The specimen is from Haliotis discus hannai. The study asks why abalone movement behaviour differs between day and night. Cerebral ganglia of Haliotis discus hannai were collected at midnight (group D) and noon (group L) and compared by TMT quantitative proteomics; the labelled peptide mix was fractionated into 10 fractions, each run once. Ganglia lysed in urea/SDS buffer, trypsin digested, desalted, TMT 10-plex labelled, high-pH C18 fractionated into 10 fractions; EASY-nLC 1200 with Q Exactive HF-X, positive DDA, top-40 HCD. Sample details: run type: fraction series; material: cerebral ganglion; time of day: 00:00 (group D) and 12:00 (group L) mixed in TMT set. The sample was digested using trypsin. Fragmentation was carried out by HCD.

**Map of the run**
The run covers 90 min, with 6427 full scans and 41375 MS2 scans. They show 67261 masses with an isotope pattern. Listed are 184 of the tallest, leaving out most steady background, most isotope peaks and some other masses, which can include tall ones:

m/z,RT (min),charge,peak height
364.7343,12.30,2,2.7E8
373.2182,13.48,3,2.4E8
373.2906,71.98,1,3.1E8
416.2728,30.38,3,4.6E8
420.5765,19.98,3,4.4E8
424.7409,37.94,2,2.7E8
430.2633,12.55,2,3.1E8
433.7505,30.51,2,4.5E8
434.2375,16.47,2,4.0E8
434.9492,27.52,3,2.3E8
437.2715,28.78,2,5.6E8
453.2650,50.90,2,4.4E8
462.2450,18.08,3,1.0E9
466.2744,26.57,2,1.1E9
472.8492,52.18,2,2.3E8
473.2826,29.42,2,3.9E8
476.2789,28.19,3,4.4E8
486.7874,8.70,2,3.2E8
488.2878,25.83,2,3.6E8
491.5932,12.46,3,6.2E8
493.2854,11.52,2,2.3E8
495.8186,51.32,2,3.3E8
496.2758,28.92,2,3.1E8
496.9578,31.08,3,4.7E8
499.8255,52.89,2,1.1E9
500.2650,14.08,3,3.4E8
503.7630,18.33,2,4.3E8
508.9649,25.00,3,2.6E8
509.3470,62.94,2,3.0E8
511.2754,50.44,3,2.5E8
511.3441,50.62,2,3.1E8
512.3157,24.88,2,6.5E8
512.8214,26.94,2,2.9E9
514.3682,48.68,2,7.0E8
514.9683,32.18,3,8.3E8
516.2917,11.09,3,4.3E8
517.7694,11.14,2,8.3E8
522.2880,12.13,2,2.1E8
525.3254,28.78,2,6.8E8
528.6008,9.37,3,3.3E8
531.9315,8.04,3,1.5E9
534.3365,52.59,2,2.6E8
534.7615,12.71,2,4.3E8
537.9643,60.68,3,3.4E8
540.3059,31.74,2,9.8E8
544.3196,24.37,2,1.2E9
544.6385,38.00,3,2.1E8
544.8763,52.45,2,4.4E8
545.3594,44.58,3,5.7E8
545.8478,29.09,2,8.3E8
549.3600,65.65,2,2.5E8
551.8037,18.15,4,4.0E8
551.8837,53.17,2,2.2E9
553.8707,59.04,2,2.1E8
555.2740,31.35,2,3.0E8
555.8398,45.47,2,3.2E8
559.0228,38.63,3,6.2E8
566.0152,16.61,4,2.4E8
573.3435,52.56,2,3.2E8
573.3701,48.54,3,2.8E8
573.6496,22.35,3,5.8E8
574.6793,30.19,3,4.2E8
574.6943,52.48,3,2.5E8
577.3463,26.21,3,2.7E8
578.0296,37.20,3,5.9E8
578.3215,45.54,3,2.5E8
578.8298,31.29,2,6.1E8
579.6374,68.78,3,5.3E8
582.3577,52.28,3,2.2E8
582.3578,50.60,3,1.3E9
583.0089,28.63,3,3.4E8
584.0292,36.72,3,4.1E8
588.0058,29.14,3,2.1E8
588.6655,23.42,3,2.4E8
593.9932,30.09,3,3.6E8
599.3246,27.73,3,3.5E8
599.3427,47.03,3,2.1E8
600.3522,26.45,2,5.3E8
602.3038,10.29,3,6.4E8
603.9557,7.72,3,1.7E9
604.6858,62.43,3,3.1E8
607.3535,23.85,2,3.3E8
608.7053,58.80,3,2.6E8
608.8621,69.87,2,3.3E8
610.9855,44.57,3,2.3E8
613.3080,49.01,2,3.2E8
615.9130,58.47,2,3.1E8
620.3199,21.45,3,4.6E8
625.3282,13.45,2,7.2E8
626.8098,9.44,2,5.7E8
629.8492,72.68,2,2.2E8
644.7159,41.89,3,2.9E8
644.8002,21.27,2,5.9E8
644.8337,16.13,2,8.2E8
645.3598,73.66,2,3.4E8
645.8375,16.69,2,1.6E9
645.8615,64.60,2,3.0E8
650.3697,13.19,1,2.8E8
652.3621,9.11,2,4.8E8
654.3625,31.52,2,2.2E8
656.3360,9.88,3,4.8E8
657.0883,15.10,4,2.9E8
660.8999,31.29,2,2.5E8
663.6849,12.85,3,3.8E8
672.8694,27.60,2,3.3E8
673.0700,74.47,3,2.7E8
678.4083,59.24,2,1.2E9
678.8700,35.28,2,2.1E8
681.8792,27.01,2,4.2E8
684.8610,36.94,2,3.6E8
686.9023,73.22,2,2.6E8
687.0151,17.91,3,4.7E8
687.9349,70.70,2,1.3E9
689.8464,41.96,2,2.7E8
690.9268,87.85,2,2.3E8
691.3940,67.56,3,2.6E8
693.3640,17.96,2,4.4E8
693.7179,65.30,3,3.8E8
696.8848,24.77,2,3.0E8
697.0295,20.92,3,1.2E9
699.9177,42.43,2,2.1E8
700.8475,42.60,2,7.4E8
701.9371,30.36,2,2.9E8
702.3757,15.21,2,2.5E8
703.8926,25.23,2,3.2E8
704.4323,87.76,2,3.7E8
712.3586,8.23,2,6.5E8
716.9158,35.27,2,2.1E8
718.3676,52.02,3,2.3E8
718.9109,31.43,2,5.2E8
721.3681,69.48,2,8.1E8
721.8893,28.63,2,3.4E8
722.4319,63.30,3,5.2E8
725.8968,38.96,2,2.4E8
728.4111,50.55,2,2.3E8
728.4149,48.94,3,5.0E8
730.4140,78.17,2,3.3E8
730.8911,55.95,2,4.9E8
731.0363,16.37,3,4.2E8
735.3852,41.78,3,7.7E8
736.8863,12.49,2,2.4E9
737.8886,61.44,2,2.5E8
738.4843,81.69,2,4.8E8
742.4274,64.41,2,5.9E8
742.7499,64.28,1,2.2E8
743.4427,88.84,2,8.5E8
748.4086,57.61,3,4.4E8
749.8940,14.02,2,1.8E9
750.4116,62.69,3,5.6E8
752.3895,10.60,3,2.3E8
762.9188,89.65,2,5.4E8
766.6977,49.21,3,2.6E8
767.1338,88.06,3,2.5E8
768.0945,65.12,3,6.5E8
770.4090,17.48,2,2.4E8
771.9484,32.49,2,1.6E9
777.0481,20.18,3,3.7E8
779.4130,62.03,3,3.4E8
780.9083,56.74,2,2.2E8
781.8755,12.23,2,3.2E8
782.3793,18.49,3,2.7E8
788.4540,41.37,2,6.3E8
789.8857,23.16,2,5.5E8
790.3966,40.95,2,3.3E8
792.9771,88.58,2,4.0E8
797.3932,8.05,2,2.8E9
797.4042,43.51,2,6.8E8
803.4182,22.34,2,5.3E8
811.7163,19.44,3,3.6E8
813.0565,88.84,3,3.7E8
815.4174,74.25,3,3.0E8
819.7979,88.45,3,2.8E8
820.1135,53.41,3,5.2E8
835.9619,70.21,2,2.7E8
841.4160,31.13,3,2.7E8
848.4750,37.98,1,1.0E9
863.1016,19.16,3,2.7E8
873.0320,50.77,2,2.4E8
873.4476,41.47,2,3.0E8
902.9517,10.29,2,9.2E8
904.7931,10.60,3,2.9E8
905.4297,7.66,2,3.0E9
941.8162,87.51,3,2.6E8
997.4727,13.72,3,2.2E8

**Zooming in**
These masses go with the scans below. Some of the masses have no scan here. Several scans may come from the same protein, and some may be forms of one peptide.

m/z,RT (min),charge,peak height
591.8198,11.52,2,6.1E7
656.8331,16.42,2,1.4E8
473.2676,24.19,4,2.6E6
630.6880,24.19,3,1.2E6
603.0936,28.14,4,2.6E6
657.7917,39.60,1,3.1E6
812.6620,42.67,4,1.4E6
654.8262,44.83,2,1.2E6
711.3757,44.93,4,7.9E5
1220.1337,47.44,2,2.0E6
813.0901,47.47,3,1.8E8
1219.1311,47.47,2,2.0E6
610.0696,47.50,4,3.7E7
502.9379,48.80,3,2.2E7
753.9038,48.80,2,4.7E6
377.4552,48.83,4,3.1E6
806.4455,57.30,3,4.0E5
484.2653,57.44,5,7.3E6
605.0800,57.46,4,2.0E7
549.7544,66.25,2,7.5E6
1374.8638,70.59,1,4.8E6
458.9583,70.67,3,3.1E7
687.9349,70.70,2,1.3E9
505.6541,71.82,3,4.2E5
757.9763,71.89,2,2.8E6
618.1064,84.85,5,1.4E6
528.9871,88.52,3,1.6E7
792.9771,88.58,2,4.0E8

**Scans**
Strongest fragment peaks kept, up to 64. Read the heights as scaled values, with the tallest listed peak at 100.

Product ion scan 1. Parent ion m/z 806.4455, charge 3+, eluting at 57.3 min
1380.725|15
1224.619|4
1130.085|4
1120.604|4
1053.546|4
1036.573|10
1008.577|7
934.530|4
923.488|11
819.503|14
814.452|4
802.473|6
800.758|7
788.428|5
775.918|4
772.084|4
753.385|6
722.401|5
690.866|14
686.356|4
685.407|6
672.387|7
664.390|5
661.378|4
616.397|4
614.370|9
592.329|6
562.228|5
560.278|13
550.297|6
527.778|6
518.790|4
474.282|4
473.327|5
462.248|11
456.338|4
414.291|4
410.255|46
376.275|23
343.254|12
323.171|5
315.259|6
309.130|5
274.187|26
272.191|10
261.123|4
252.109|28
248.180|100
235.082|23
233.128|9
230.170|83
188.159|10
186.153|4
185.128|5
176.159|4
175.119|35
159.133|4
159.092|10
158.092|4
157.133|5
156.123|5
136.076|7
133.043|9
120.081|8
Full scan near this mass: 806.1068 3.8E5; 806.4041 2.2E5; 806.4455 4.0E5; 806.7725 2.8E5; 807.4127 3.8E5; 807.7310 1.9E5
Ions assigned: y1 +R 175.119, y4 +WTK[+229.1629] 819.503, y4++ 410.255, y5 +D 934.530, y6 +W 1120.604, y8 +PY 1380.725, y8++ 690.866, y10++ +GI 775.918, b5 753.385, b7 +IG 923.488, b7++ 462.248, b8 +I 1036.573, b8++ 518.790, y1-NH3 158.092, y3-NH3 616.397, y4-NH3 802.473, a8 1008.577, PYWD internal 562.228, immonium Y 136.076, immonium W 159.092, tag ion 230.170
Best hit: [+229.1629]-NHGSQIGIPYWDWTK[+229.1629]R as its M+1 isotope
Estimated probability: 90%
Not ruled out: n/a
From: Hemocyanin type 1 (A0A7R6RYX0, Haliotis discus)

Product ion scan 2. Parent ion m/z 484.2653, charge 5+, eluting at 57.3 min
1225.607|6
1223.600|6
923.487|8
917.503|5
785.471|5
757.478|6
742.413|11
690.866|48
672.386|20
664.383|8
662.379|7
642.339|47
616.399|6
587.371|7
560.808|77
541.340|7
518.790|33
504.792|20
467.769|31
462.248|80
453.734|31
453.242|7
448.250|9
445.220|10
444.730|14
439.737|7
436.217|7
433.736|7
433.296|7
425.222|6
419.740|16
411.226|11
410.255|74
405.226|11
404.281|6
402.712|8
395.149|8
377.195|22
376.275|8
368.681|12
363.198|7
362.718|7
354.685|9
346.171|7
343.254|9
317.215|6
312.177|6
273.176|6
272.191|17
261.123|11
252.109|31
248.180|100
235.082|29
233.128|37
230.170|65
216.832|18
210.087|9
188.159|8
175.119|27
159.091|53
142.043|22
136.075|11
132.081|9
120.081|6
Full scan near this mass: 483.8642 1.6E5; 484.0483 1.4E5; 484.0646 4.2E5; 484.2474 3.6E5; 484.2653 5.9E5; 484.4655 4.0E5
Ions assigned: y1 +R 175.119, y3++ +TK[+229.1629] 317.215, y4++ +W 410.255, y5++ +D 467.769, y6++ +W 560.808, y7++ +Y 642.339, y8++ +P 690.866, b5++ 377.195, b6++ +I 433.736, b7 +G 923.487, b7++ 462.248, b8++ +I 518.790, y3-NH3 616.399, y5-NH3 917.503, b5-NH3++ 368.681, b6-NH3++ 425.222, b7-H2O++ 453.242, b7-NH3++ 453.734, PY-CO internal 233.128, PY internal 261.123, immonium Y 136.075, immonium W 159.091, tag ion 230.170
Best hit: [+229.1629]-NHGSQIGIPYWDWTK[+229.1629]R as its M+1 isotope
Estimated probability: 99%
Not ruled out: n/a
From: Hemocyanin type 1 (A0A7R6RYX0, Haliotis discus)

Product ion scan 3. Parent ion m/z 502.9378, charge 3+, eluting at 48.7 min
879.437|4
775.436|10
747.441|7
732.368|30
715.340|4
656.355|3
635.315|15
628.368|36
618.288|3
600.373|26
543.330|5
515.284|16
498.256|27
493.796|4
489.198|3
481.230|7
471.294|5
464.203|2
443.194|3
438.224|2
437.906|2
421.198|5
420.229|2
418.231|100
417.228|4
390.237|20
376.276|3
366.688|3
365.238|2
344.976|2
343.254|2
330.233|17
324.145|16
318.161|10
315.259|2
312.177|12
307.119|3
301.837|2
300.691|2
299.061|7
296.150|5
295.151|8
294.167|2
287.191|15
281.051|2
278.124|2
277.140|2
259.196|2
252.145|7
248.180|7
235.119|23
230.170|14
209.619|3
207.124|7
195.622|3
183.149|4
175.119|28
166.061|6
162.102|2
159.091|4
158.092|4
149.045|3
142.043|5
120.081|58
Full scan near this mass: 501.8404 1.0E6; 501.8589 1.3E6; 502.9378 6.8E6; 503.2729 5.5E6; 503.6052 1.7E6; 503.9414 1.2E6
Ions assigned: y1 +R 175.119, y2 +H 312.177, y3 +W 498.256, y4 +H 635.315, y4++ 318.161, y5 +P 732.368, y5++ 366.688, y6 +F 879.437, b1 +[+229.1629]-G 287.191, b2 +M 418.231, b3 +P 515.284, b4 +I 628.368, b5 +F 775.436, y1-NH3 158.092, y2-H2O 294.167, y2-NH3 295.151, y3-NH3 481.230, y4-NH3 618.288, y5-NH3 715.340, a1 259.196, a2 390.237, a4 600.373, a5 747.441, PH-CO internal 207.124, PH internal 235.119, HW-CO internal 296.150, HW internal 324.145, PHW internal 421.198, immonium F 120.081, immonium W 159.091, tag ion 230.170
Best hit: [+229.1629]-GMPIFPHWHR
Estimated probability: 99%
Not ruled out: n/a
From: Hemocyanin type 1 (A0A7R6RYX0, Haliotis discus)

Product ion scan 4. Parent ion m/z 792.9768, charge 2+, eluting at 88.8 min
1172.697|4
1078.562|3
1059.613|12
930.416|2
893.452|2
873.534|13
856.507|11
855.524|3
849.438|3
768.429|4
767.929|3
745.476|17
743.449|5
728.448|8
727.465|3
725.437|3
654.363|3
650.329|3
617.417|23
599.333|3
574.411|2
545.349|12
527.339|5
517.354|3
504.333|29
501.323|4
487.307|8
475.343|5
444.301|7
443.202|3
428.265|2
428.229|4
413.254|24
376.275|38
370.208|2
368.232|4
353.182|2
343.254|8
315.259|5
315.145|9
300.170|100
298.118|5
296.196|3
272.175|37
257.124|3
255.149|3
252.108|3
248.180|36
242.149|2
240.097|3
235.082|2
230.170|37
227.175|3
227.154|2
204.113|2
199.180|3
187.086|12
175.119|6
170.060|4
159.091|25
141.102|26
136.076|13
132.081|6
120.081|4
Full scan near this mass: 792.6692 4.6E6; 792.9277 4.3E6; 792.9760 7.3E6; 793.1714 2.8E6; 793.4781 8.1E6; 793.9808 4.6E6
Ions assigned: y1 +K[+229.1629] 376.275, y2 +Q 504.333, y3 +L 617.417, y4 +Q 745.476, y5 +Q 873.534, y6 +W 1059.613, y7 +L 1172.697, b2 +IW 300.170, b3 +I 413.254, y2-NH3 487.307, y4-H2O 727.465, y4-NH3 728.448, y5-NH3 856.507, a2 272.175, IL-CO internal 199.180, IL internal 227.175, QL internal 242.149, QQ internal 257.124, WQ internal 315.145, QQL internal 370.208, LWQ internal 428.229, WQQ internal 443.202, WILW internal 599.333, immonium W 159.091, tag ion 230.170
Best hit: IWILWQQLQK[+229.1629]
Estimated probability: 99%
Not ruled out: n/a
From: Hemocyanin type 1 (A0A7R6RYX0, Haliotis discus)

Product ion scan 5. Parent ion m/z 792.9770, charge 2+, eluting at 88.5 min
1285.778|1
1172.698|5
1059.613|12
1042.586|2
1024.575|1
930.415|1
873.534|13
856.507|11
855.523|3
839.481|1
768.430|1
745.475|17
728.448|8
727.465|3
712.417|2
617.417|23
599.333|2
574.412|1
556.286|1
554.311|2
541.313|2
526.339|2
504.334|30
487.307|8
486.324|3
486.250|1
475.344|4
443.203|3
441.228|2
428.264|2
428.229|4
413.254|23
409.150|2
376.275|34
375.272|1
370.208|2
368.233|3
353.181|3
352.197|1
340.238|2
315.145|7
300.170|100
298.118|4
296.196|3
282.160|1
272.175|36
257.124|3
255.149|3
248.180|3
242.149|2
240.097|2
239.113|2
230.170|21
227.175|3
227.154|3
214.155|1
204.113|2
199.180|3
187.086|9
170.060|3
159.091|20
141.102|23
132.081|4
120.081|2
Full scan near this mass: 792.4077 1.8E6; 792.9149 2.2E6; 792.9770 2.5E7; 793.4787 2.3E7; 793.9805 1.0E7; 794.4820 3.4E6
Same precursor as scan 4 and at about the same time. The peaks in common include that scan's b3, y1, y2, y3, y4, y5, y6 and y7.
Ions assigned: y1 +K[+229.1629] 376.275, y2 +Q 504.334, y3 +L 617.417, y4 +Q 745.475, y5 +Q 873.534, y6 +W 1059.613, y7 +L 1172.698, y8 +I 1285.778, b2 +IW 300.170, b3 +I 413.254, b4 +L 526.339, b5 +W 712.417, y2-H2O 486.324, y2-NH3 487.307, y4-H2O 727.465, y4-NH3 728.448, y5-NH3 856.507, y6-NH3 1042.586, b2-H2O 282.160, a2 272.175, IL-CO internal 199.180, QL-CO internal 214.155, IL internal 227.175, QL internal 242.149, QQ internal 257.124, WQ internal 315.145, QQL internal 370.208, LWQ internal 428.229, WQQ internal 443.203, ILWQ internal 541.313, LWQQ internal 556.286, WILW internal 599.333, immonium W 159.091, tag ion 230.170
Best hit: IWILWQQLQK[+229.1629]
Estimated probability: 99%
Not ruled out: n/a
From: Hemocyanin type 1 (A0A7R6RYX0, Haliotis discus)

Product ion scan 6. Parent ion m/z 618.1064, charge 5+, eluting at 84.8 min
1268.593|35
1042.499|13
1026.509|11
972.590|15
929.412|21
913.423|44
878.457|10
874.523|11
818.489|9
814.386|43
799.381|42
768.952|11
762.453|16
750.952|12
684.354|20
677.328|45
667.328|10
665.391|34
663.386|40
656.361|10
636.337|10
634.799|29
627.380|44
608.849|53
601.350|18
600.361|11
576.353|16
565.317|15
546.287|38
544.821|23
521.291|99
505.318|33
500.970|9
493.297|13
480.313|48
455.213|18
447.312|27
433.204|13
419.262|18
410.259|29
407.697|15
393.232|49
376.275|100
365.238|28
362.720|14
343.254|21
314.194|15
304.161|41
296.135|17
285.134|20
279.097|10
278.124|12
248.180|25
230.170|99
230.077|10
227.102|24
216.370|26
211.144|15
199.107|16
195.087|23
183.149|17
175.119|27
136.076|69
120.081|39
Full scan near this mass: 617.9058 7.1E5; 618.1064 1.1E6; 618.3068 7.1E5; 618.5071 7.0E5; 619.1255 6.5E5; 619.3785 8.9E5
Ions assigned: y1 +R 175.119, y2 +E 304.161, y3 +E 433.204, y4 +L 546.287, y5 +M 677.328, y6 +H 814.386, y6++ 407.697, y7 +D 929.412, y8 +L 1042.499, y10 +PE 1268.593, y10++ 634.799, b1 +[+229.1629]-Y 393.232, b2 +Q 521.291, b3 +Y 684.354, b4 +D 799.381, b5 +N 913.423, b6 +L 1026.509, b3-NH3 667.328, a1 365.238, a2 493.297, a3 656.361, IP-CO internal 183.149, HG internal 195.087, PE-CO internal 199.107, IP internal 211.144, PE internal 227.102, DN internal 230.077, GHT-H2O internal 278.124, YD internal 279.097, FH internal 285.134, GHT internal 296.135, PELD internal 455.213, immonium F 120.081, immonium Y 136.076, tag ion 230.170
Best hit: [+229.1629]-YQYDNLVFHGHTIPELDHMLEER as its M+1 isotope
Estimated probability: 99%
Not ruled out: n/a
From: Hemocyanin type 1 (A0A7R6RYX0, Haliotis discus)

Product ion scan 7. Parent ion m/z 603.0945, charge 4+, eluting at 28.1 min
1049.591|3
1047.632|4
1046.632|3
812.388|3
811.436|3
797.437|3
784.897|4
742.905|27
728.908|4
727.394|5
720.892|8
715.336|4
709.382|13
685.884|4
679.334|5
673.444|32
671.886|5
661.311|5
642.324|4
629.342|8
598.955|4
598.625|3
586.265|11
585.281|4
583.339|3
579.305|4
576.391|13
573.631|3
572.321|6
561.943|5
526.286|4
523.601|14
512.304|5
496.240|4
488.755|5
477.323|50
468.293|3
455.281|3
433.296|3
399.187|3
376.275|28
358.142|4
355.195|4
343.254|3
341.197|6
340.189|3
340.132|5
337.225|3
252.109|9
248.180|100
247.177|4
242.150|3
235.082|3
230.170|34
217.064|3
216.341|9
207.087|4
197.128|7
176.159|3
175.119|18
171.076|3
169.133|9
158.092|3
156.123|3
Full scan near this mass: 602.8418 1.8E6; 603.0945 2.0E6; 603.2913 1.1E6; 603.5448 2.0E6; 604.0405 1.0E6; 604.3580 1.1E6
Ions assigned: y1 +K[+229.1629] 376.275, y2 +T 477.323, y3 +V 576.391, y4 +P 673.444, y4++ 337.225, b8++ 572.321, b9++ +N 629.342, b10++ +I 685.884, b11++ +N 742.905, b12++ +H 811.436, b13+++ +N 579.305, tag ion 230.170
Best hit: [+229.1629]-TPLRPFSDNINHNPVTK[+229.1629] as its M+1 isotope
Estimated probability: 98%
Not ruled out: n/a
From: Hemocyanin type 1 (A0A7R6RYX0, Haliotis discus)

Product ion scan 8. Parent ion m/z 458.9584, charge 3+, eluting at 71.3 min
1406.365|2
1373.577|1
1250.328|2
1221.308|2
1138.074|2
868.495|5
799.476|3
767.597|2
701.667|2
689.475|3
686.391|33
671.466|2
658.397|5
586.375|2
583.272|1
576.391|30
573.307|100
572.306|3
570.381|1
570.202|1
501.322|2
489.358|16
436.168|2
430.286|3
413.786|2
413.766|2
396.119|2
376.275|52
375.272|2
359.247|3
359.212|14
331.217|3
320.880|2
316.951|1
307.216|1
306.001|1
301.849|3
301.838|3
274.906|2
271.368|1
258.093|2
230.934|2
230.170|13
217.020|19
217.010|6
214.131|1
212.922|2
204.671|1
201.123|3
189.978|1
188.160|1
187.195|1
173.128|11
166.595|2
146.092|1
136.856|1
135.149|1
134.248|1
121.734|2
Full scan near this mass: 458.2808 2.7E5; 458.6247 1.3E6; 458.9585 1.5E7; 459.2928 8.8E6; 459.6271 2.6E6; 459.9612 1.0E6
Ions assigned: y1 +K[+229.1629] 376.275, y2 +L 489.358, y3 +S 576.391, y4 +L 689.475, b1 +[+229.1629]-E 359.212, b3 +VD 573.307, b4 +L 686.391, b5 +L 799.476, y1-NH3 359.247, y4-H2O 671.466, b6-H2O 868.495, a1 331.217, a2 430.286, a4 658.397, LS-CO internal 173.128, LS internal 201.123, tag ion 230.170
Best hit: [+229.1629]-EVDLLSLK[+229.1629]
Estimated probability: 99%
Not ruled out: n/a
From: Hemocyanin type 1 (A0A7R6RYX0, Haliotis discus)

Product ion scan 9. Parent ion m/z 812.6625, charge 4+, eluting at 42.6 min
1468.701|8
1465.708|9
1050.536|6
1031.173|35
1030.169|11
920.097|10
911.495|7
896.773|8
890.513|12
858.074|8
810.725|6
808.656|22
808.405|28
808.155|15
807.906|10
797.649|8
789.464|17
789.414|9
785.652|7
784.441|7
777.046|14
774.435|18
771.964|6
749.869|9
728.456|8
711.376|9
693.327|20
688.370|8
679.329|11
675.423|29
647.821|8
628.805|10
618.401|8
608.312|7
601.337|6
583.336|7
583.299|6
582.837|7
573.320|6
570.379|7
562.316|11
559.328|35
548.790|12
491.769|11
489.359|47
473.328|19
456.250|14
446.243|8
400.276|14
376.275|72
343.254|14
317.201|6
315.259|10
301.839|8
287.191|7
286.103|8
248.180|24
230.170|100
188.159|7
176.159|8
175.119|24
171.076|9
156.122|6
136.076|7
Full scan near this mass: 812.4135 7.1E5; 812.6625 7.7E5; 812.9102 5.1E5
Ions assigned: b1 +[+229.1629]-G 287.191, b2 +L 400.276, b5 +PYN 774.435, b6 +H 911.495, b6++ 456.250, b7++ +A 491.769, b8++ +N 548.790, b9++ +C[+57.0215] 628.805, b10++ +E 693.327, b11++ +I 749.869, parent-H2O++++ 808.155, parent-NH3++++ 808.405, immonium Y 136.076, tag ion 230.170, parent-NH3++++ 13C 808.656
Best hit: [+229.1629]-GLPYNHANC[+57.0215]EIQAM[+15.9949]K[+229.1629]TPLRPFSDN
Estimated probability: 55%
Not ruled out: [+229.1629]-GLPYNHANC[+57.0215]EIQAMK[+229.1629]TP[+15.9949]LRPFSDN [10%]; [+229.1629]-GLPYNHANC[+57.0215]EIQAMK[+229.1629]TPLRP[+15.9949]FSDN [10%]
The peaks do not settle the modification site.
From: Hemocyanin type 1 (A0A7R6RYX0, Haliotis discus), if the peptide is right

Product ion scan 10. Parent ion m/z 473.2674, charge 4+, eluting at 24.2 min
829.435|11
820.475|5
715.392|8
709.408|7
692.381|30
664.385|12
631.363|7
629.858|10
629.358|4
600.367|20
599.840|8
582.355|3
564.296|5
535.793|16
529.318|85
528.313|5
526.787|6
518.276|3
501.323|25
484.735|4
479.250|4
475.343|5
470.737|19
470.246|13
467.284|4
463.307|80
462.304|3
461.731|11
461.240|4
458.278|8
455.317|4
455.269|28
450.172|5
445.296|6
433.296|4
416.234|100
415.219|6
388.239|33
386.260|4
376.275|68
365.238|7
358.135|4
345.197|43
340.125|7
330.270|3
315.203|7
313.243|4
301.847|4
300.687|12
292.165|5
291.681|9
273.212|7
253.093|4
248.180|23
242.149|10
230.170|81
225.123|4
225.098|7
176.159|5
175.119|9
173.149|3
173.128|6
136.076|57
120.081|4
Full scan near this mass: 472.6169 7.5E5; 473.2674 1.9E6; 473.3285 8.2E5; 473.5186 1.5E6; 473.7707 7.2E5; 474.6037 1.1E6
Ions assigned: y1 +K[+229.1629] 376.275, y2 +S 463.307, y3 +H 600.367, y3++ 300.687, y4 +D 715.392, y5 +N 829.435, y5++ 415.219, y6++ +Q 479.250, y7++ +L 535.793, b5 820.475, b6++ +L 467.284, y2-H2O 445.296, y3-H2O 582.355, y3-H2O++ 291.681, y6-H2O++ 470.246, y6-NH3++ 470.737, y7-H2O++ 526.787, b6-H2O++ 458.278, DHS internal 340.125, QND internal 358.135, immonium Y 136.076, tag ion 230.170
Best hit: DALYK[+229.1629]LQNDHSK[+229.1629]
Estimated probability: 99%
Not ruled out: n/a
From: Hemocyanin type 1 (A0A7R6RYX0, Haliotis discus)

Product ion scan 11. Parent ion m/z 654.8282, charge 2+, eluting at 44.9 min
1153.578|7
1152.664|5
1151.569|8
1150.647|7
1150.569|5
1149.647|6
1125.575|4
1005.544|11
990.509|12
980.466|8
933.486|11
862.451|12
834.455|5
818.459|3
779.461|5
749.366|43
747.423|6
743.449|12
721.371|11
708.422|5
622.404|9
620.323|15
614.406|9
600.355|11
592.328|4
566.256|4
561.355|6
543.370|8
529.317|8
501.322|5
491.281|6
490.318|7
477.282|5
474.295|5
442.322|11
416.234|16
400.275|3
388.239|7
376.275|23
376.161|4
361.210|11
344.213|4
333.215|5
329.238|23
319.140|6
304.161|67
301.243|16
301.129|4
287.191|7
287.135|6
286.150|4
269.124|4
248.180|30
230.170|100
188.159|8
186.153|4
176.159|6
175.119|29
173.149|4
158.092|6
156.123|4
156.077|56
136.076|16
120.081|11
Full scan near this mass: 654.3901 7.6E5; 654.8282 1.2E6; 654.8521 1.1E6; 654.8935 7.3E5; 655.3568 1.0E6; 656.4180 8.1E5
Ions assigned: y1 +H 156.077, y2 +Y 319.140, y3 +G 376.161, b1 +[+229.1629]-G 287.191, b2 +G 344.213, b3 +F 491.281, b4 +E 620.323, b5 +E 749.366, b6 +I 862.451, b7 +A 933.486, b8 +G 990.509, b9 +Y 1153.578, y2-H2O 301.129, a4 592.328, a5 721.371, a6 834.455, a9 1125.575, immonium F 120.081, immonium Y 136.076, tag ion 230.170
Best hit: [+229.1629]-GGFEEIAGYH
Estimated probability: 99%
Not ruled out: n/a
From: Hemocyanin type 1 (A0A7R6RYX0, Haliotis discus)

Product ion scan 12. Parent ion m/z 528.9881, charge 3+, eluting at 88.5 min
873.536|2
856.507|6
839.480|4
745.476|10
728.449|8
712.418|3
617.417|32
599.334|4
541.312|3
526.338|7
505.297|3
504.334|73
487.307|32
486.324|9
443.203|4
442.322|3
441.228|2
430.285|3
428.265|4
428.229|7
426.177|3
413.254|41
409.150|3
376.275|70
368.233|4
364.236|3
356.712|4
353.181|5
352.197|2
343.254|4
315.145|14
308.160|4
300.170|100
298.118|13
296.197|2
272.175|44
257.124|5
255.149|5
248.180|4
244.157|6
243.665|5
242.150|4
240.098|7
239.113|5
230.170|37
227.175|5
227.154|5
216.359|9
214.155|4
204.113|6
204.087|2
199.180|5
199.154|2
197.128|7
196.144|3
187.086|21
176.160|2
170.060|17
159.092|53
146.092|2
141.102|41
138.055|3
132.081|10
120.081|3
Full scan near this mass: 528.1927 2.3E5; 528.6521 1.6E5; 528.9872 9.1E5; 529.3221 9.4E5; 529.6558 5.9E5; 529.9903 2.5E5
Same neutral mass as scan 5, in a different charge state and at about the same time. Shared peaks include that scan's b3, b4, b5, y1, y2, y3, y4 and y5.
Ions assigned: y1 +K[+229.1629] 376.275, y2 +Q 504.334, y3 +L 617.417, y4 +Q 745.476, y5 +Q 873.536, b2 +IW 300.170, b3 +I 413.254, b4 +L 526.338, b5 +W 712.418, y2-H2O 486.324, y2-NH3 487.307, y2-NH3++ 244.157, y4-NH3 728.449, y5-NH3 856.507, a2 272.175, IL-CO internal 199.180, QL-CO internal 214.155, IL internal 227.175, QL internal 242.150, QQ internal 257.124, WQ internal 315.145, LWQ internal 428.229, WQQ internal 443.203, ILWQ internal 541.312, WILW internal 599.334, immonium W 159.092, tag ion 230.170
Best hit: IWILWQQLQK[+229.1629]
Estimated probability: 98%
Not ruled out: n/a
From: Hemocyanin type 1 (A0A7R6RYX0, Haliotis discus)

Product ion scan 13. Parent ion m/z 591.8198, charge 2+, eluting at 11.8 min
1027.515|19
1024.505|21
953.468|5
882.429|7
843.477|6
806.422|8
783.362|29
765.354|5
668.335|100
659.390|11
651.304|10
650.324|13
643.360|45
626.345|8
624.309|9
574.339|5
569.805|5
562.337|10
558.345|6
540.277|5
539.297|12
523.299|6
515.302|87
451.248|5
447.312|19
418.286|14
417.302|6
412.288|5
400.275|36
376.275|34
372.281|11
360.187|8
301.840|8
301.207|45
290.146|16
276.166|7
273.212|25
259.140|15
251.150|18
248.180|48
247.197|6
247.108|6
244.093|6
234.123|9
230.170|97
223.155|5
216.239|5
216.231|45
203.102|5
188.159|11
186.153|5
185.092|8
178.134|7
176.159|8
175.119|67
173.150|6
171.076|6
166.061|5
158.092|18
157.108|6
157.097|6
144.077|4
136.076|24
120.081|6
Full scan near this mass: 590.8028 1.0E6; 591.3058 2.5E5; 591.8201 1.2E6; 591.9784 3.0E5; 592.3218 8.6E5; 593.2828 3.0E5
Ions assigned: y1 +R 175.119, y2 +T 276.166, y4 +YT 540.277, y5 +Q 668.335, y6 +N[+0.9840] 783.362, y7 +V 882.429, b1 +[+229.1629]-A 301.207, b2 +V 400.275, b3 +N[+0.9840] 515.302, b4 +Q 643.360, b5 +Y 806.422, y1-H2O 157.108, y1-NH3 158.092, y2-NH3 259.140, y3-NH3 360.187, y5-H2O 650.324, y5-NH3 651.304, y6-H2O 765.354, a1 273.212, a2 372.281, TT-H2O internal 185.092, TT internal 203.102, N[+0.9840]Q internal 244.093, immonium Y 136.076, tag ion 230.170
Best hit: [+229.1629]-AVN[+0.9840]QYTTR
Estimated probability: 99%
Not ruled out: n/a
From: Hemocyanin type 1 (A0A7R6RYX0, Haliotis discus)

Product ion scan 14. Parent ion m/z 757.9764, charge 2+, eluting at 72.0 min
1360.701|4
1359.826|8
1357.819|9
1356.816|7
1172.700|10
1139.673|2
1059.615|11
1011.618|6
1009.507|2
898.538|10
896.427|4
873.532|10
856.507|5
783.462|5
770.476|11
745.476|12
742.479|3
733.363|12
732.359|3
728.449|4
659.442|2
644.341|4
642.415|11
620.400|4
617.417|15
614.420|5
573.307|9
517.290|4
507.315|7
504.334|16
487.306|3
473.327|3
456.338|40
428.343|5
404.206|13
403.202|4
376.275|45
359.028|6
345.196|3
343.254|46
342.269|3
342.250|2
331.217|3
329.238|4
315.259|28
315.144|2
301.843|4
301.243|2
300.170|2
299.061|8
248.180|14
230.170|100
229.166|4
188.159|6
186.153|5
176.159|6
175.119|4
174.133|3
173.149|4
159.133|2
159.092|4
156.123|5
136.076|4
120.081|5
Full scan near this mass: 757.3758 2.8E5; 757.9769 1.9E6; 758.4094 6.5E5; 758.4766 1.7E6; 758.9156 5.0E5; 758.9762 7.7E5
Compared with scan 4, the neutral mass is about 70.00 Da lighter. The peaks in common include that scan's y1, y2, y3, y4, y5, y6 and y7. Shifted by that mass: that scan's b3 to 343.254 (b1 here).
Ions assigned: y1 +K[+229.1629] 376.275, y2 +Q 504.334, y3 +L 617.417, y4 +Q 745.476, y5 +Q 873.532, y6 +W 1059.615, y7 +L 1172.700, b1 +[+229.1629]-I 343.254, b2 +L 456.338, b3 +W 642.415, b4 +Q 770.476, b5 +Q 898.538, b6 +L 1011.618, b7 +Q 1139.673, y2-NH3 487.306, y4-NH3 728.449, y5-NH3 856.507, a1 315.259, a2 428.343, a3 614.420, a4 742.479, LW internal 300.170, WQ internal 315.144, immonium W 159.092, tag ion 230.170
Best hit: [+229.1629]-ILWQQLQK[+229.1629]
Estimated probability: 99%
Not ruled out: n/a
From: Hemocyanin type 1 (A0A7R6RYX0, Haliotis discus)

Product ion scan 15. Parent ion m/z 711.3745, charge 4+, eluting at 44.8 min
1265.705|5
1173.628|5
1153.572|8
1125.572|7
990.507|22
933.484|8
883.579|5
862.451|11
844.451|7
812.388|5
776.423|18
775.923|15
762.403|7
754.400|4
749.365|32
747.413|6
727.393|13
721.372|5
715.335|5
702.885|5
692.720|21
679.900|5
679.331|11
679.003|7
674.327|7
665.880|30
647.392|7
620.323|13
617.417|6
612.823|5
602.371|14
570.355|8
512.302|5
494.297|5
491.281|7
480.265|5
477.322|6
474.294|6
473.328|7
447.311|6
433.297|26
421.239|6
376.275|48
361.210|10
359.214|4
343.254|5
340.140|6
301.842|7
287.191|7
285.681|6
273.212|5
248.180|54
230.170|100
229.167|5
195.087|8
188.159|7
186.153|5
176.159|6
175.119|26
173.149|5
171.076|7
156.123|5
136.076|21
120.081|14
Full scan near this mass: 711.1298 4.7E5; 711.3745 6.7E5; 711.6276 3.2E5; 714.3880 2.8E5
Ions assigned: y1 +K[+229.1629] 376.275, y3 +PE 602.371, y4 +C[+57.0215] 762.403, y7++ +PNK[+229.1629] 665.880, y8++ +Y 747.413, y9++ +G 775.923, y10++ +H 844.451, b1 +[+229.1629]-G 287.191, b3 +GF 491.281, b4 +E 620.323, b5 +E 749.365, b6 +I 862.451, b7 +A 933.484, b8 +G 990.507, b9 +Y 1153.572, b11++ +HG 674.327, a5 721.372, a9 1125.572, immonium F 120.081, immonium Y 136.076, tag ion 230.170, y9++ 13C 776.423
Best hit: [+229.1629]-GGFEEIAGYHGYPNK[+229.1629]C[+57.0215]PEK[+229.1629] as its M+2 isotope
Estimated probability: 99%
Not ruled out: n/a
From: Hemocyanin type 1 (A0A7R6RYX0, Haliotis discus)

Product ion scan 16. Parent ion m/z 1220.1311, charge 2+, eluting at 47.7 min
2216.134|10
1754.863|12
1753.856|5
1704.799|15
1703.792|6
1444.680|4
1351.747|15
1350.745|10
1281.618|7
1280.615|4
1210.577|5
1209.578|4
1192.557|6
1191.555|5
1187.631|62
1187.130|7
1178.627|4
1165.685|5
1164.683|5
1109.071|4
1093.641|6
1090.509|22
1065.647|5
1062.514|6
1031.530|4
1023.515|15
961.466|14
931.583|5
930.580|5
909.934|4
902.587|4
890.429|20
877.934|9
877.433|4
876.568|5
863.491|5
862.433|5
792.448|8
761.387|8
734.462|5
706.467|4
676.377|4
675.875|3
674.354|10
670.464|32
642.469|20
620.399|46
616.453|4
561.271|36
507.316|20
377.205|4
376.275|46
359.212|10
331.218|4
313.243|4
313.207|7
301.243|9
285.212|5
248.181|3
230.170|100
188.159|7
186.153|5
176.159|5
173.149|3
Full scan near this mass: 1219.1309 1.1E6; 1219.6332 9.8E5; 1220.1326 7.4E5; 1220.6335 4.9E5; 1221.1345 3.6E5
Ions assigned: y1 +K[+229.1629] 376.275, y2 +M 507.316, y3 +L 620.399, y5 +GD 792.448, y6 +A 863.491, y7 +C[+57.0215] 1023.515, y9 +AD 1209.578, y10 +A 1280.615, y13 +PYY 1703.792, b1 +[+229.1629]-M[+15.9949] 377.205, b2 +K[+229.1629] 734.462, y9-NH3 1192.557, b2-CH4SO 670.464, b4-CH4SO 930.580, b5-CH4SO 1093.641, b6-CH4SO 1164.683, b8-CH4SO 1350.745, b12-CH4SO 1753.856, a2 706.467, parent-CH4SO++ 1187.130, tag ion 230.170, b4-CH4SO 13C 931.583, b6-CH4SO 13C 1165.685, parent-CH4SO++ 13C 1187.631, y9 13C 1210.577, y10 13C 1281.618, b8-CH4SO 13C 1351.747, y13 13C 1704.799, b12-CH4SO 13C 1754.863
Best hit: [+229.1629]-M[+15.9949]K[+229.1629]PYYAADC[+57.0215]AGDLMK[+229.1629] as its M+2 isotope
Estimated probability: 99%
Not ruled out: n/a
From: Hemocyanin type 1 (A0A7R6RYX0, Haliotis discus)

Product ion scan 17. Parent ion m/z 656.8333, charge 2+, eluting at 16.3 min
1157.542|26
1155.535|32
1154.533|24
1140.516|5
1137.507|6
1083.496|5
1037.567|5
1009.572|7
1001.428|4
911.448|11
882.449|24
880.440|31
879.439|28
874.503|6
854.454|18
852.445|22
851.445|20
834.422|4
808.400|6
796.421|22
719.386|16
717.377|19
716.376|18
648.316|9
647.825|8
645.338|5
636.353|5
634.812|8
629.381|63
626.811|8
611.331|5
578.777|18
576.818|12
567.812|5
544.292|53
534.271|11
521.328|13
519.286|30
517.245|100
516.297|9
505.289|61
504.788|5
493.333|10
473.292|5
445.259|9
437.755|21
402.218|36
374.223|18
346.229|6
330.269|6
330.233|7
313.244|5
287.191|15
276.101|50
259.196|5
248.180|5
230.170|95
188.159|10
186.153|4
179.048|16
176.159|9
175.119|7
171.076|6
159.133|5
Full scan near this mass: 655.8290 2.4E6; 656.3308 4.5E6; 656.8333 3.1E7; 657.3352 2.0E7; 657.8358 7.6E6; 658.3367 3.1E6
Ions assigned: y1 +C[+57.0215] 179.048, y2 +P 276.101, y4 +K[+229.1629]Y 796.421, y5 +D 911.448, b1 +[+229.1629]-G 287.191, b2 +D 402.218, b3 +D 517.245, b4 +K[+229.1629] 874.503, b4++ 437.755, b5 +Y 1037.567, b5++ 519.286, b6++ +P 567.812, a1 259.196, a2 374.223, a5 1009.572, parent-H2O++ 647.825, parent-NH3++ 648.316, DK[+229.1629]Y internal 636.353, tag ion 230.170
Best hit: [+229.1629]-GDDK[+229.1629]YPC[+57.0215]
Estimated probability: 95%
Not ruled out: n/a
From: Hemocyanin type 1 (A0A7R6RYX0, Haliotis discus)

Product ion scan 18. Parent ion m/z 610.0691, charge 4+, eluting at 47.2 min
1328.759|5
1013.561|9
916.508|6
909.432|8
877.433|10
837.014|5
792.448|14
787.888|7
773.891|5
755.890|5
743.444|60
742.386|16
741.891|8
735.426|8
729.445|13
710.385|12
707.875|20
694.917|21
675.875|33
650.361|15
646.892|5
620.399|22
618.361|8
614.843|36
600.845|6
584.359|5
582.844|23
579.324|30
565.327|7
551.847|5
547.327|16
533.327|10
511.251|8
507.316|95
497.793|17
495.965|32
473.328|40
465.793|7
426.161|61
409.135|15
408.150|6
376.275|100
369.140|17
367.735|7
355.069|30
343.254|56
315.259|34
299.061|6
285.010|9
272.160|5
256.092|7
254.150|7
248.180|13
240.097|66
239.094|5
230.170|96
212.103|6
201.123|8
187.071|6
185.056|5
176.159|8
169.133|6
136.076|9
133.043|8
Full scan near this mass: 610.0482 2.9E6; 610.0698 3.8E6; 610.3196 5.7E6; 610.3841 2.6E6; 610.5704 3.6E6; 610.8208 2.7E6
Ions assigned: y1 +K[+229.1629] 376.275, y2 +M 507.316, y3 +L 620.399, y4 +D 735.426, y5 +G 792.448, b2++ +[+229.1629]-M[+15.9949]K[+229.1629] 367.735, b4++ +PY 497.793, b5++ +Y 579.324, b6++ +A 614.843, b7++ +A 650.361, b8++ +D 707.875, b9++ +C[+57.0215] 787.888, b12++ +AGD 909.432, immonium C(cam) 133.043, immonium Y 136.076, tag ion 230.170
Best hit: [+229.1629]-M[+15.9949]K[+229.1629]PYYAADC[+57.0215]AGDLMK[+229.1629]
Estimated probability: 99%
Not ruled out: n/a
From: Hemocyanin type 1 (A0A7R6RYX0, Haliotis discus)

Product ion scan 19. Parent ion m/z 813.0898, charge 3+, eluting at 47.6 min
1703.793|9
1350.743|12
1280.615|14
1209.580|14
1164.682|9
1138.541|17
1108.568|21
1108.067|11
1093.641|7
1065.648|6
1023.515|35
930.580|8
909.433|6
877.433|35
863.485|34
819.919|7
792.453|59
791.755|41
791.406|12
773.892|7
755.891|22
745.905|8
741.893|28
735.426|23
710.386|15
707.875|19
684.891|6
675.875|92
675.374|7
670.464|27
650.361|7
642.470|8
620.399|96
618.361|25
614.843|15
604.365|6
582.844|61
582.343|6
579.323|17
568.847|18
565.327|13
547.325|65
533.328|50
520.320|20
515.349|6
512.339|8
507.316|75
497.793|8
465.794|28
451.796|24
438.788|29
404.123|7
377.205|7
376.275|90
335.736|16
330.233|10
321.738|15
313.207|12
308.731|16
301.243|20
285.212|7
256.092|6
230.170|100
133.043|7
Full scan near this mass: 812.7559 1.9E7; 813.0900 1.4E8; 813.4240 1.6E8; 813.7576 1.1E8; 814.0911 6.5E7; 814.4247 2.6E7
The same neutral mass as scan 18, in a different charge state and at about the same time. Shared peaks include that scan's b7++, b8++, b12++, y1, y2, y3, y4 and y5.
Ions assigned: y1 +K[+229.1629] 376.275, y2 +M 507.316, y3 +L 620.399, y4 +D 735.426, y5 +G 792.453, y6 +A 863.485, y7 +C[+57.0215] 1023.515, y8 +D 1138.541, y9 +A 1209.580, y10 +A 1280.615, y13 +PYY 1703.793, b1 +[+229.1629]-M[+15.9949] 377.205, b4++ +K[+229.1629]PY 497.793, b5++ +Y 579.323, b6++ +A 614.843, b7++ +A 650.361, b8++ +D 707.875, b12++ 909.433, b2-CH4SO 670.464, b4-CH4SO 930.580, b5-CH4SO 1093.641, b6-CH4SO 1164.682, b8-CH4SO 1350.743, parent-CH4SO+++ 791.755, DC[+57.0215]AG internal 404.123, immonium C(cam) 133.043, tag ion 230.170
Best hit: [+229.1629]-M[+15.9949]K[+229.1629]PYYAADC[+57.0215]AGDLMK[+229.1629]
Estimated probability: 99%
Not ruled out: n/a
From: Hemocyanin type 1 (A0A7R6RYX0, Haliotis discus)

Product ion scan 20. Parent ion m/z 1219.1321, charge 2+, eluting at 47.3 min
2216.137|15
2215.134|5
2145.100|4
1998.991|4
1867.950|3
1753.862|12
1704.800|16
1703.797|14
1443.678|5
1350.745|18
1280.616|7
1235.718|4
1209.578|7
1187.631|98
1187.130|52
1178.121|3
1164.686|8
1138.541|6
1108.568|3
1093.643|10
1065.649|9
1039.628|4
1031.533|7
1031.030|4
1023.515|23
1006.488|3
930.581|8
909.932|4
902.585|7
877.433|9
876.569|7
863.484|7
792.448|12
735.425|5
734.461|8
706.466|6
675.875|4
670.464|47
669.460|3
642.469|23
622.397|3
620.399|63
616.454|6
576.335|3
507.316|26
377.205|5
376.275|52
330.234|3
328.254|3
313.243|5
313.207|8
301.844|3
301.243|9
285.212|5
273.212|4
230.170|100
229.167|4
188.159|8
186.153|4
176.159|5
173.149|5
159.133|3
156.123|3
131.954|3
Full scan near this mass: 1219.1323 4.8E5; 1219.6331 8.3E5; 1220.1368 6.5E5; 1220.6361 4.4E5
The same neutral mass as scan 19, at another charge and at about the same time. Recurring here: that scan's y4, y5, y6, y7, y8, y9, y10 and y13.
Ions assigned: y1 +K[+229.1629] 376.275, y2 +M 507.316, y3 +L 620.399, y4 +D 735.425, y5 +G 792.448, y6 +A 863.484, y7 +C[+57.0215] 1023.515, y8 +D 1138.541, y9 +A 1209.578, y10 +A 1280.616, y11 +Y 1443.678, y13 +PY 1703.797, y14++ +K[+229.1629] 1031.030, b1 +[+229.1629]-M[+15.9949] 377.205, b2 +K[+229.1629] 734.461, y7-NH3 1006.488, b2-CH4SO 670.464, b4-CH4SO 930.581, b5-CH4SO 1093.643, b6-CH4SO 1164.686, b7-CH4SO 1235.718, b8-CH4SO 1350.745, b12-CH4SO 1753.862, a2 706.466, parent-CH4SO++ 1187.130, tag ion 230.170, y14++ 13C 1031.533, parent-CH4SO++ 13C 1187.631, y13 13C 1704.800
Best hit: [+229.1629]-M[+15.9949]K[+229.1629]PYYAADC[+57.0215]AGDLMK[+229.1629]
Estimated probability: 99%
Not ruled out: n/a
From: Hemocyanin type 1 (A0A7R6RYX0, Haliotis discus)

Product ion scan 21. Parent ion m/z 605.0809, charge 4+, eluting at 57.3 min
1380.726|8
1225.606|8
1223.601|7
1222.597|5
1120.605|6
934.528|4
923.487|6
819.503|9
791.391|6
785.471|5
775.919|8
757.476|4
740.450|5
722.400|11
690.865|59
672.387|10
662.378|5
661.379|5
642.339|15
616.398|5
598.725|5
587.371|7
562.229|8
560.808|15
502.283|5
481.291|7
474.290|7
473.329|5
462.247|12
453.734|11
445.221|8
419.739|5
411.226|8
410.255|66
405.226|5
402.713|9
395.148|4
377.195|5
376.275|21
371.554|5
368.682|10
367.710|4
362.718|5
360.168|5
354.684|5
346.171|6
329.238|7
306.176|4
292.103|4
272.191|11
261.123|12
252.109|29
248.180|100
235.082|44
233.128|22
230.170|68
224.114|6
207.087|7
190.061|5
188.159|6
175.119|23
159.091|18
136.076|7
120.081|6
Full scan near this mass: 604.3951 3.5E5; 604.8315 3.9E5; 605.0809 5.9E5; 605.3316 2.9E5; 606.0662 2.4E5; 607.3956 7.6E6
Ions assigned: y1 +R 175.119, y4 +WTK[+229.1629] 819.503, y4++ 410.255, y5 +D 934.528, y6 +W 1120.605, y6++ 560.808, y7++ +Y 642.339, y8 +P 1380.726, y8++ 690.865, y10++ +GI 775.919, b5++ 377.195, b7 +IG 923.487, b7++ 462.247, y3-NH3 616.398, b5-NH3++ 368.682, b7-NH3++ 453.734, PYWD internal 562.229, immonium Y 136.076, immonium W 159.091, tag ion 230.170
Best hit: [+229.1629]-NHGSQIGIPYWDWTK[+229.1629]R as its M+1 isotope
Estimated probability: 99%
Not ruled out: n/a
From: Hemocyanin type 1 (A0A7R6RYX0, Haliotis discus)

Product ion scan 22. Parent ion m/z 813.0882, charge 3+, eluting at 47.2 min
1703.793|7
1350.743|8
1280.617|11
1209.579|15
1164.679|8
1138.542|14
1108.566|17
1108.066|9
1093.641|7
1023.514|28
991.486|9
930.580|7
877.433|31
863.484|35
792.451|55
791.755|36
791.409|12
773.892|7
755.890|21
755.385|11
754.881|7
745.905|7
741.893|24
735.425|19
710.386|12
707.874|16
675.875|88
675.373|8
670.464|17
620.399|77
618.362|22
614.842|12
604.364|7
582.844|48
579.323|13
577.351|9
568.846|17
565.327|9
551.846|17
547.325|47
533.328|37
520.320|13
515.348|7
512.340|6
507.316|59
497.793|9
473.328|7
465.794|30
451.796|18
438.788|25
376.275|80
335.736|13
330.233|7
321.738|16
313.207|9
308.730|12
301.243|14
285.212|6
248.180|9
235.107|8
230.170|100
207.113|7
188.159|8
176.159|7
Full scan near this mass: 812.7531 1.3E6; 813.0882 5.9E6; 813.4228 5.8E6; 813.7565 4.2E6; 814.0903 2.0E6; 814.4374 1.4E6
Same neutral mass as scan 18, in a different charge state and at about the same time. Shared peaks include that scan's b5++, b6++, b8++, y1, y2, y3, y4 and y5.
Ions assigned: y1 +K[+229.1629] 376.275, y2 +M 507.316, y3 +L 620.399, y4 +D 735.425, y5 +G 792.451, y6 +A 863.484, y7 +C[+57.0215] 1023.514, y8 +D 1138.542, y9 +A 1209.579, y10 +A 1280.617, y13 +PYY 1703.793, b4++ 497.793, b5++ +Y 579.323, b6++ +A 614.842, b8++ +AD 707.874, b2-CH4SO 670.464, b4-CH4SO 930.580, b5-CH4SO 1093.641, b6-CH4SO 1164.679, b8-CH4SO 1350.743, parent-CH4SO+++ 791.755, tag ion 230.170
Best hit: [+229.1629]-M[+15.9949]K[+229.1629]PYYAADC[+57.0215]AGDLMK[+229.1629]
Estimated probability: 99%
Not ruled out: n/a
From: Hemocyanin type 1 (A0A7R6RYX0, Haliotis discus)

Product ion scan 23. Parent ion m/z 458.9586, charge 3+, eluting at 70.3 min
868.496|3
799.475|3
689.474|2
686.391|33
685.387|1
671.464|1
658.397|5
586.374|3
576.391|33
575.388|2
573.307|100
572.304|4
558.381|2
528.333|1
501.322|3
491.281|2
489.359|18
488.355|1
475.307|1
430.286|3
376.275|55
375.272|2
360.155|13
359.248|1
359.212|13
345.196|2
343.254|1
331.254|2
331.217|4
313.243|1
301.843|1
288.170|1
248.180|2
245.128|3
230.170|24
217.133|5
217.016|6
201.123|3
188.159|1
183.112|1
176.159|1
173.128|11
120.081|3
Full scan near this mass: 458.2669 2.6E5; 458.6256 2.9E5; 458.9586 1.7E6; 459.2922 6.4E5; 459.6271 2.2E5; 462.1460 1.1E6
Same precursor as scan 8. Recurring here: scan 8's b1, b3, b4, b5, y1, y2, y3 and y4.
Ions assigned: y1 +K[+229.1629] 376.275, y2 +L 489.359, y3 +S 576.391, y4 +L 689.474, b1 +[+229.1629]-E 359.212, b3 +VD 573.307, b4 +L 686.391, b5 +L 799.475, y1-NH3 359.248, y3-H2O 558.381, y4-H2O 671.464, b6-H2O 868.496, a1 331.217, a2 430.286, a4 658.397, LS-CO internal 173.128, LS-H2O internal 183.112, LS internal 201.123, tag ion 230.170
Best hit: [+229.1629]-EVDLLSLK[+229.1629]
Estimated probability: 99%
Not ruled out: n/a
From: Hemocyanin type 1 (A0A7R6RYX0, Haliotis discus)

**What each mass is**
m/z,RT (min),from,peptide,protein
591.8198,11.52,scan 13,[+229.1629]-AVN[+0.9840]QYTTR,Hemocyanin type 1 (A0A7R6RYX0)
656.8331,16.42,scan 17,[+229.1629]-GDDK[+229.1629]YPC[+57.0215],Hemocyanin type 1 (A0A7R6RYX0)
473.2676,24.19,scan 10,DALYK[+229.1629]LQNDHSK[+229.1629],Hemocyanin type 1 (A0A7R6RYX0)
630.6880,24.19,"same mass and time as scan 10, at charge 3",DALYK[+229.1629]LQNDHSK[+229.1629],Hemocyanin type 1 (A0A7R6RYX0)
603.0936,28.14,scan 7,[+229.1629]-TPLRPFSDNINHNPVTK[+229.1629] as its M+1 isotope,Hemocyanin type 1 (A0A7R6RYX0)
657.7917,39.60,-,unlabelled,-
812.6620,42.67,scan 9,[+229.1629]-GLPYNHANC[+57.0215]EIQAM[+15.9949]K[+229.1629]TPLRPFSDN (uncertain),"Hemocyanin type 1 (A0A7R6RYX0), if the peptide is right"
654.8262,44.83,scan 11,[+229.1629]-GGFEEIAGYH,Hemocyanin type 1 (A0A7R6RYX0)
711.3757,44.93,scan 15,[+229.1629]-GGFEEIAGYHGYPNK[+229.1629]C[+57.0215]PEK[+229.1629] as its M+2 isotope,Hemocyanin type 1 (A0A7R6RYX0)
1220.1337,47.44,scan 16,[+229.1629]-M[+15.9949]K[+229.1629]PYYAADC[+57.0215]AGDLMK[+229.1629] as its M+2 isotope,Hemocyanin type 1 (A0A7R6RYX0)
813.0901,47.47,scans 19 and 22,[+229.1629]-M[+15.9949]K[+229.1629]PYYAADC[+57.0215]AGDLMK[+229.1629],Hemocyanin type 1 (A0A7R6RYX0)
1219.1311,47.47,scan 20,[+229.1629]-M[+15.9949]K[+229.1629]PYYAADC[+57.0215]AGDLMK[+229.1629],Hemocyanin type 1 (A0A7R6RYX0)
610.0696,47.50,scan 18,[+229.1629]-M[+15.9949]K[+229.1629]PYYAADC[+57.0215]AGDLMK[+229.1629],Hemocyanin type 1 (A0A7R6RYX0)
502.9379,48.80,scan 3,[+229.1629]-GMPIFPHWHR,Hemocyanin type 1 (A0A7R6RYX0)
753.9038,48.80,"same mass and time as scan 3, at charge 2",[+229.1629]-GMPIFPHWHR,Hemocyanin type 1 (A0A7R6RYX0)
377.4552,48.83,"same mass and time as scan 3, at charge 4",[+229.1629]-GMPIFPHWHR,Hemocyanin type 1 (A0A7R6RYX0)
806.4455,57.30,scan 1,[+229.1629]-NHGSQIGIPYWDWTK[+229.1629]R as its M+1 isotope,Hemocyanin type 1 (A0A7R6RYX0)
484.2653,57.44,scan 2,[+229.1629]-NHGSQIGIPYWDWTK[+229.1629]R as its M+1 isotope,Hemocyanin type 1 (A0A7R6RYX0)
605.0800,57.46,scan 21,[+229.1629]-NHGSQIGIPYWDWTK[+229.1629]R as its M+1 isotope,Hemocyanin type 1 (A0A7R6RYX0)
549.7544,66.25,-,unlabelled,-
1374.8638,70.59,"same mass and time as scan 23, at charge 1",[+229.1629]-EVDLLSLK[+229.1629],Hemocyanin type 1 (A0A7R6RYX0)
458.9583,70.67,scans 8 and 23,[+229.1629]-EVDLLSLK[+229.1629],Hemocyanin type 1 (A0A7R6RYX0)
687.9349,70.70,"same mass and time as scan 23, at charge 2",[+229.1629]-EVDLLSLK[+229.1629],Hemocyanin type 1 (A0A7R6RYX0)
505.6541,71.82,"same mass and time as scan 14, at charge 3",[+229.1629]-ILWQQLQK[+229.1629],Hemocyanin type 1 (A0A7R6RYX0)
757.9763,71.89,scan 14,[+229.1629]-ILWQQLQK[+229.1629],Hemocyanin type 1 (A0A7R6RYX0)
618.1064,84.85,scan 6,[+229.1629]-YQYDNLVFHGHTIPELDHMLEER as its M+1 isotope,Hemocyanin type 1 (A0A7R6RYX0)
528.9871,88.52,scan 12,IWILWQQLQK[+229.1629],Hemocyanin type 1 (A0A7R6RYX0)
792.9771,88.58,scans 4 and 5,IWILWQQLQK[+229.1629],Hemocyanin type 1 (A0A7R6RYX0)

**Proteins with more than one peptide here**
- Scans 1, 2, 3, 4, 5, 6, 7, 8, 10, 11, 12, 13, 14, 15, 16, 17, 18, 19, 20, 21, 22 and 23: 13 peptides of Hemocyanin type 1 (A0A7R6RYX0, Haliotis discus). These scans cover residues 2753-2769, 2785-2807, 2934-2941, 2948-2985, 2989-2998, 3010-3025, 3049-3056, 3135-3144 and 3147-3161 of its 3420 residues. Scan 9 may belong here too.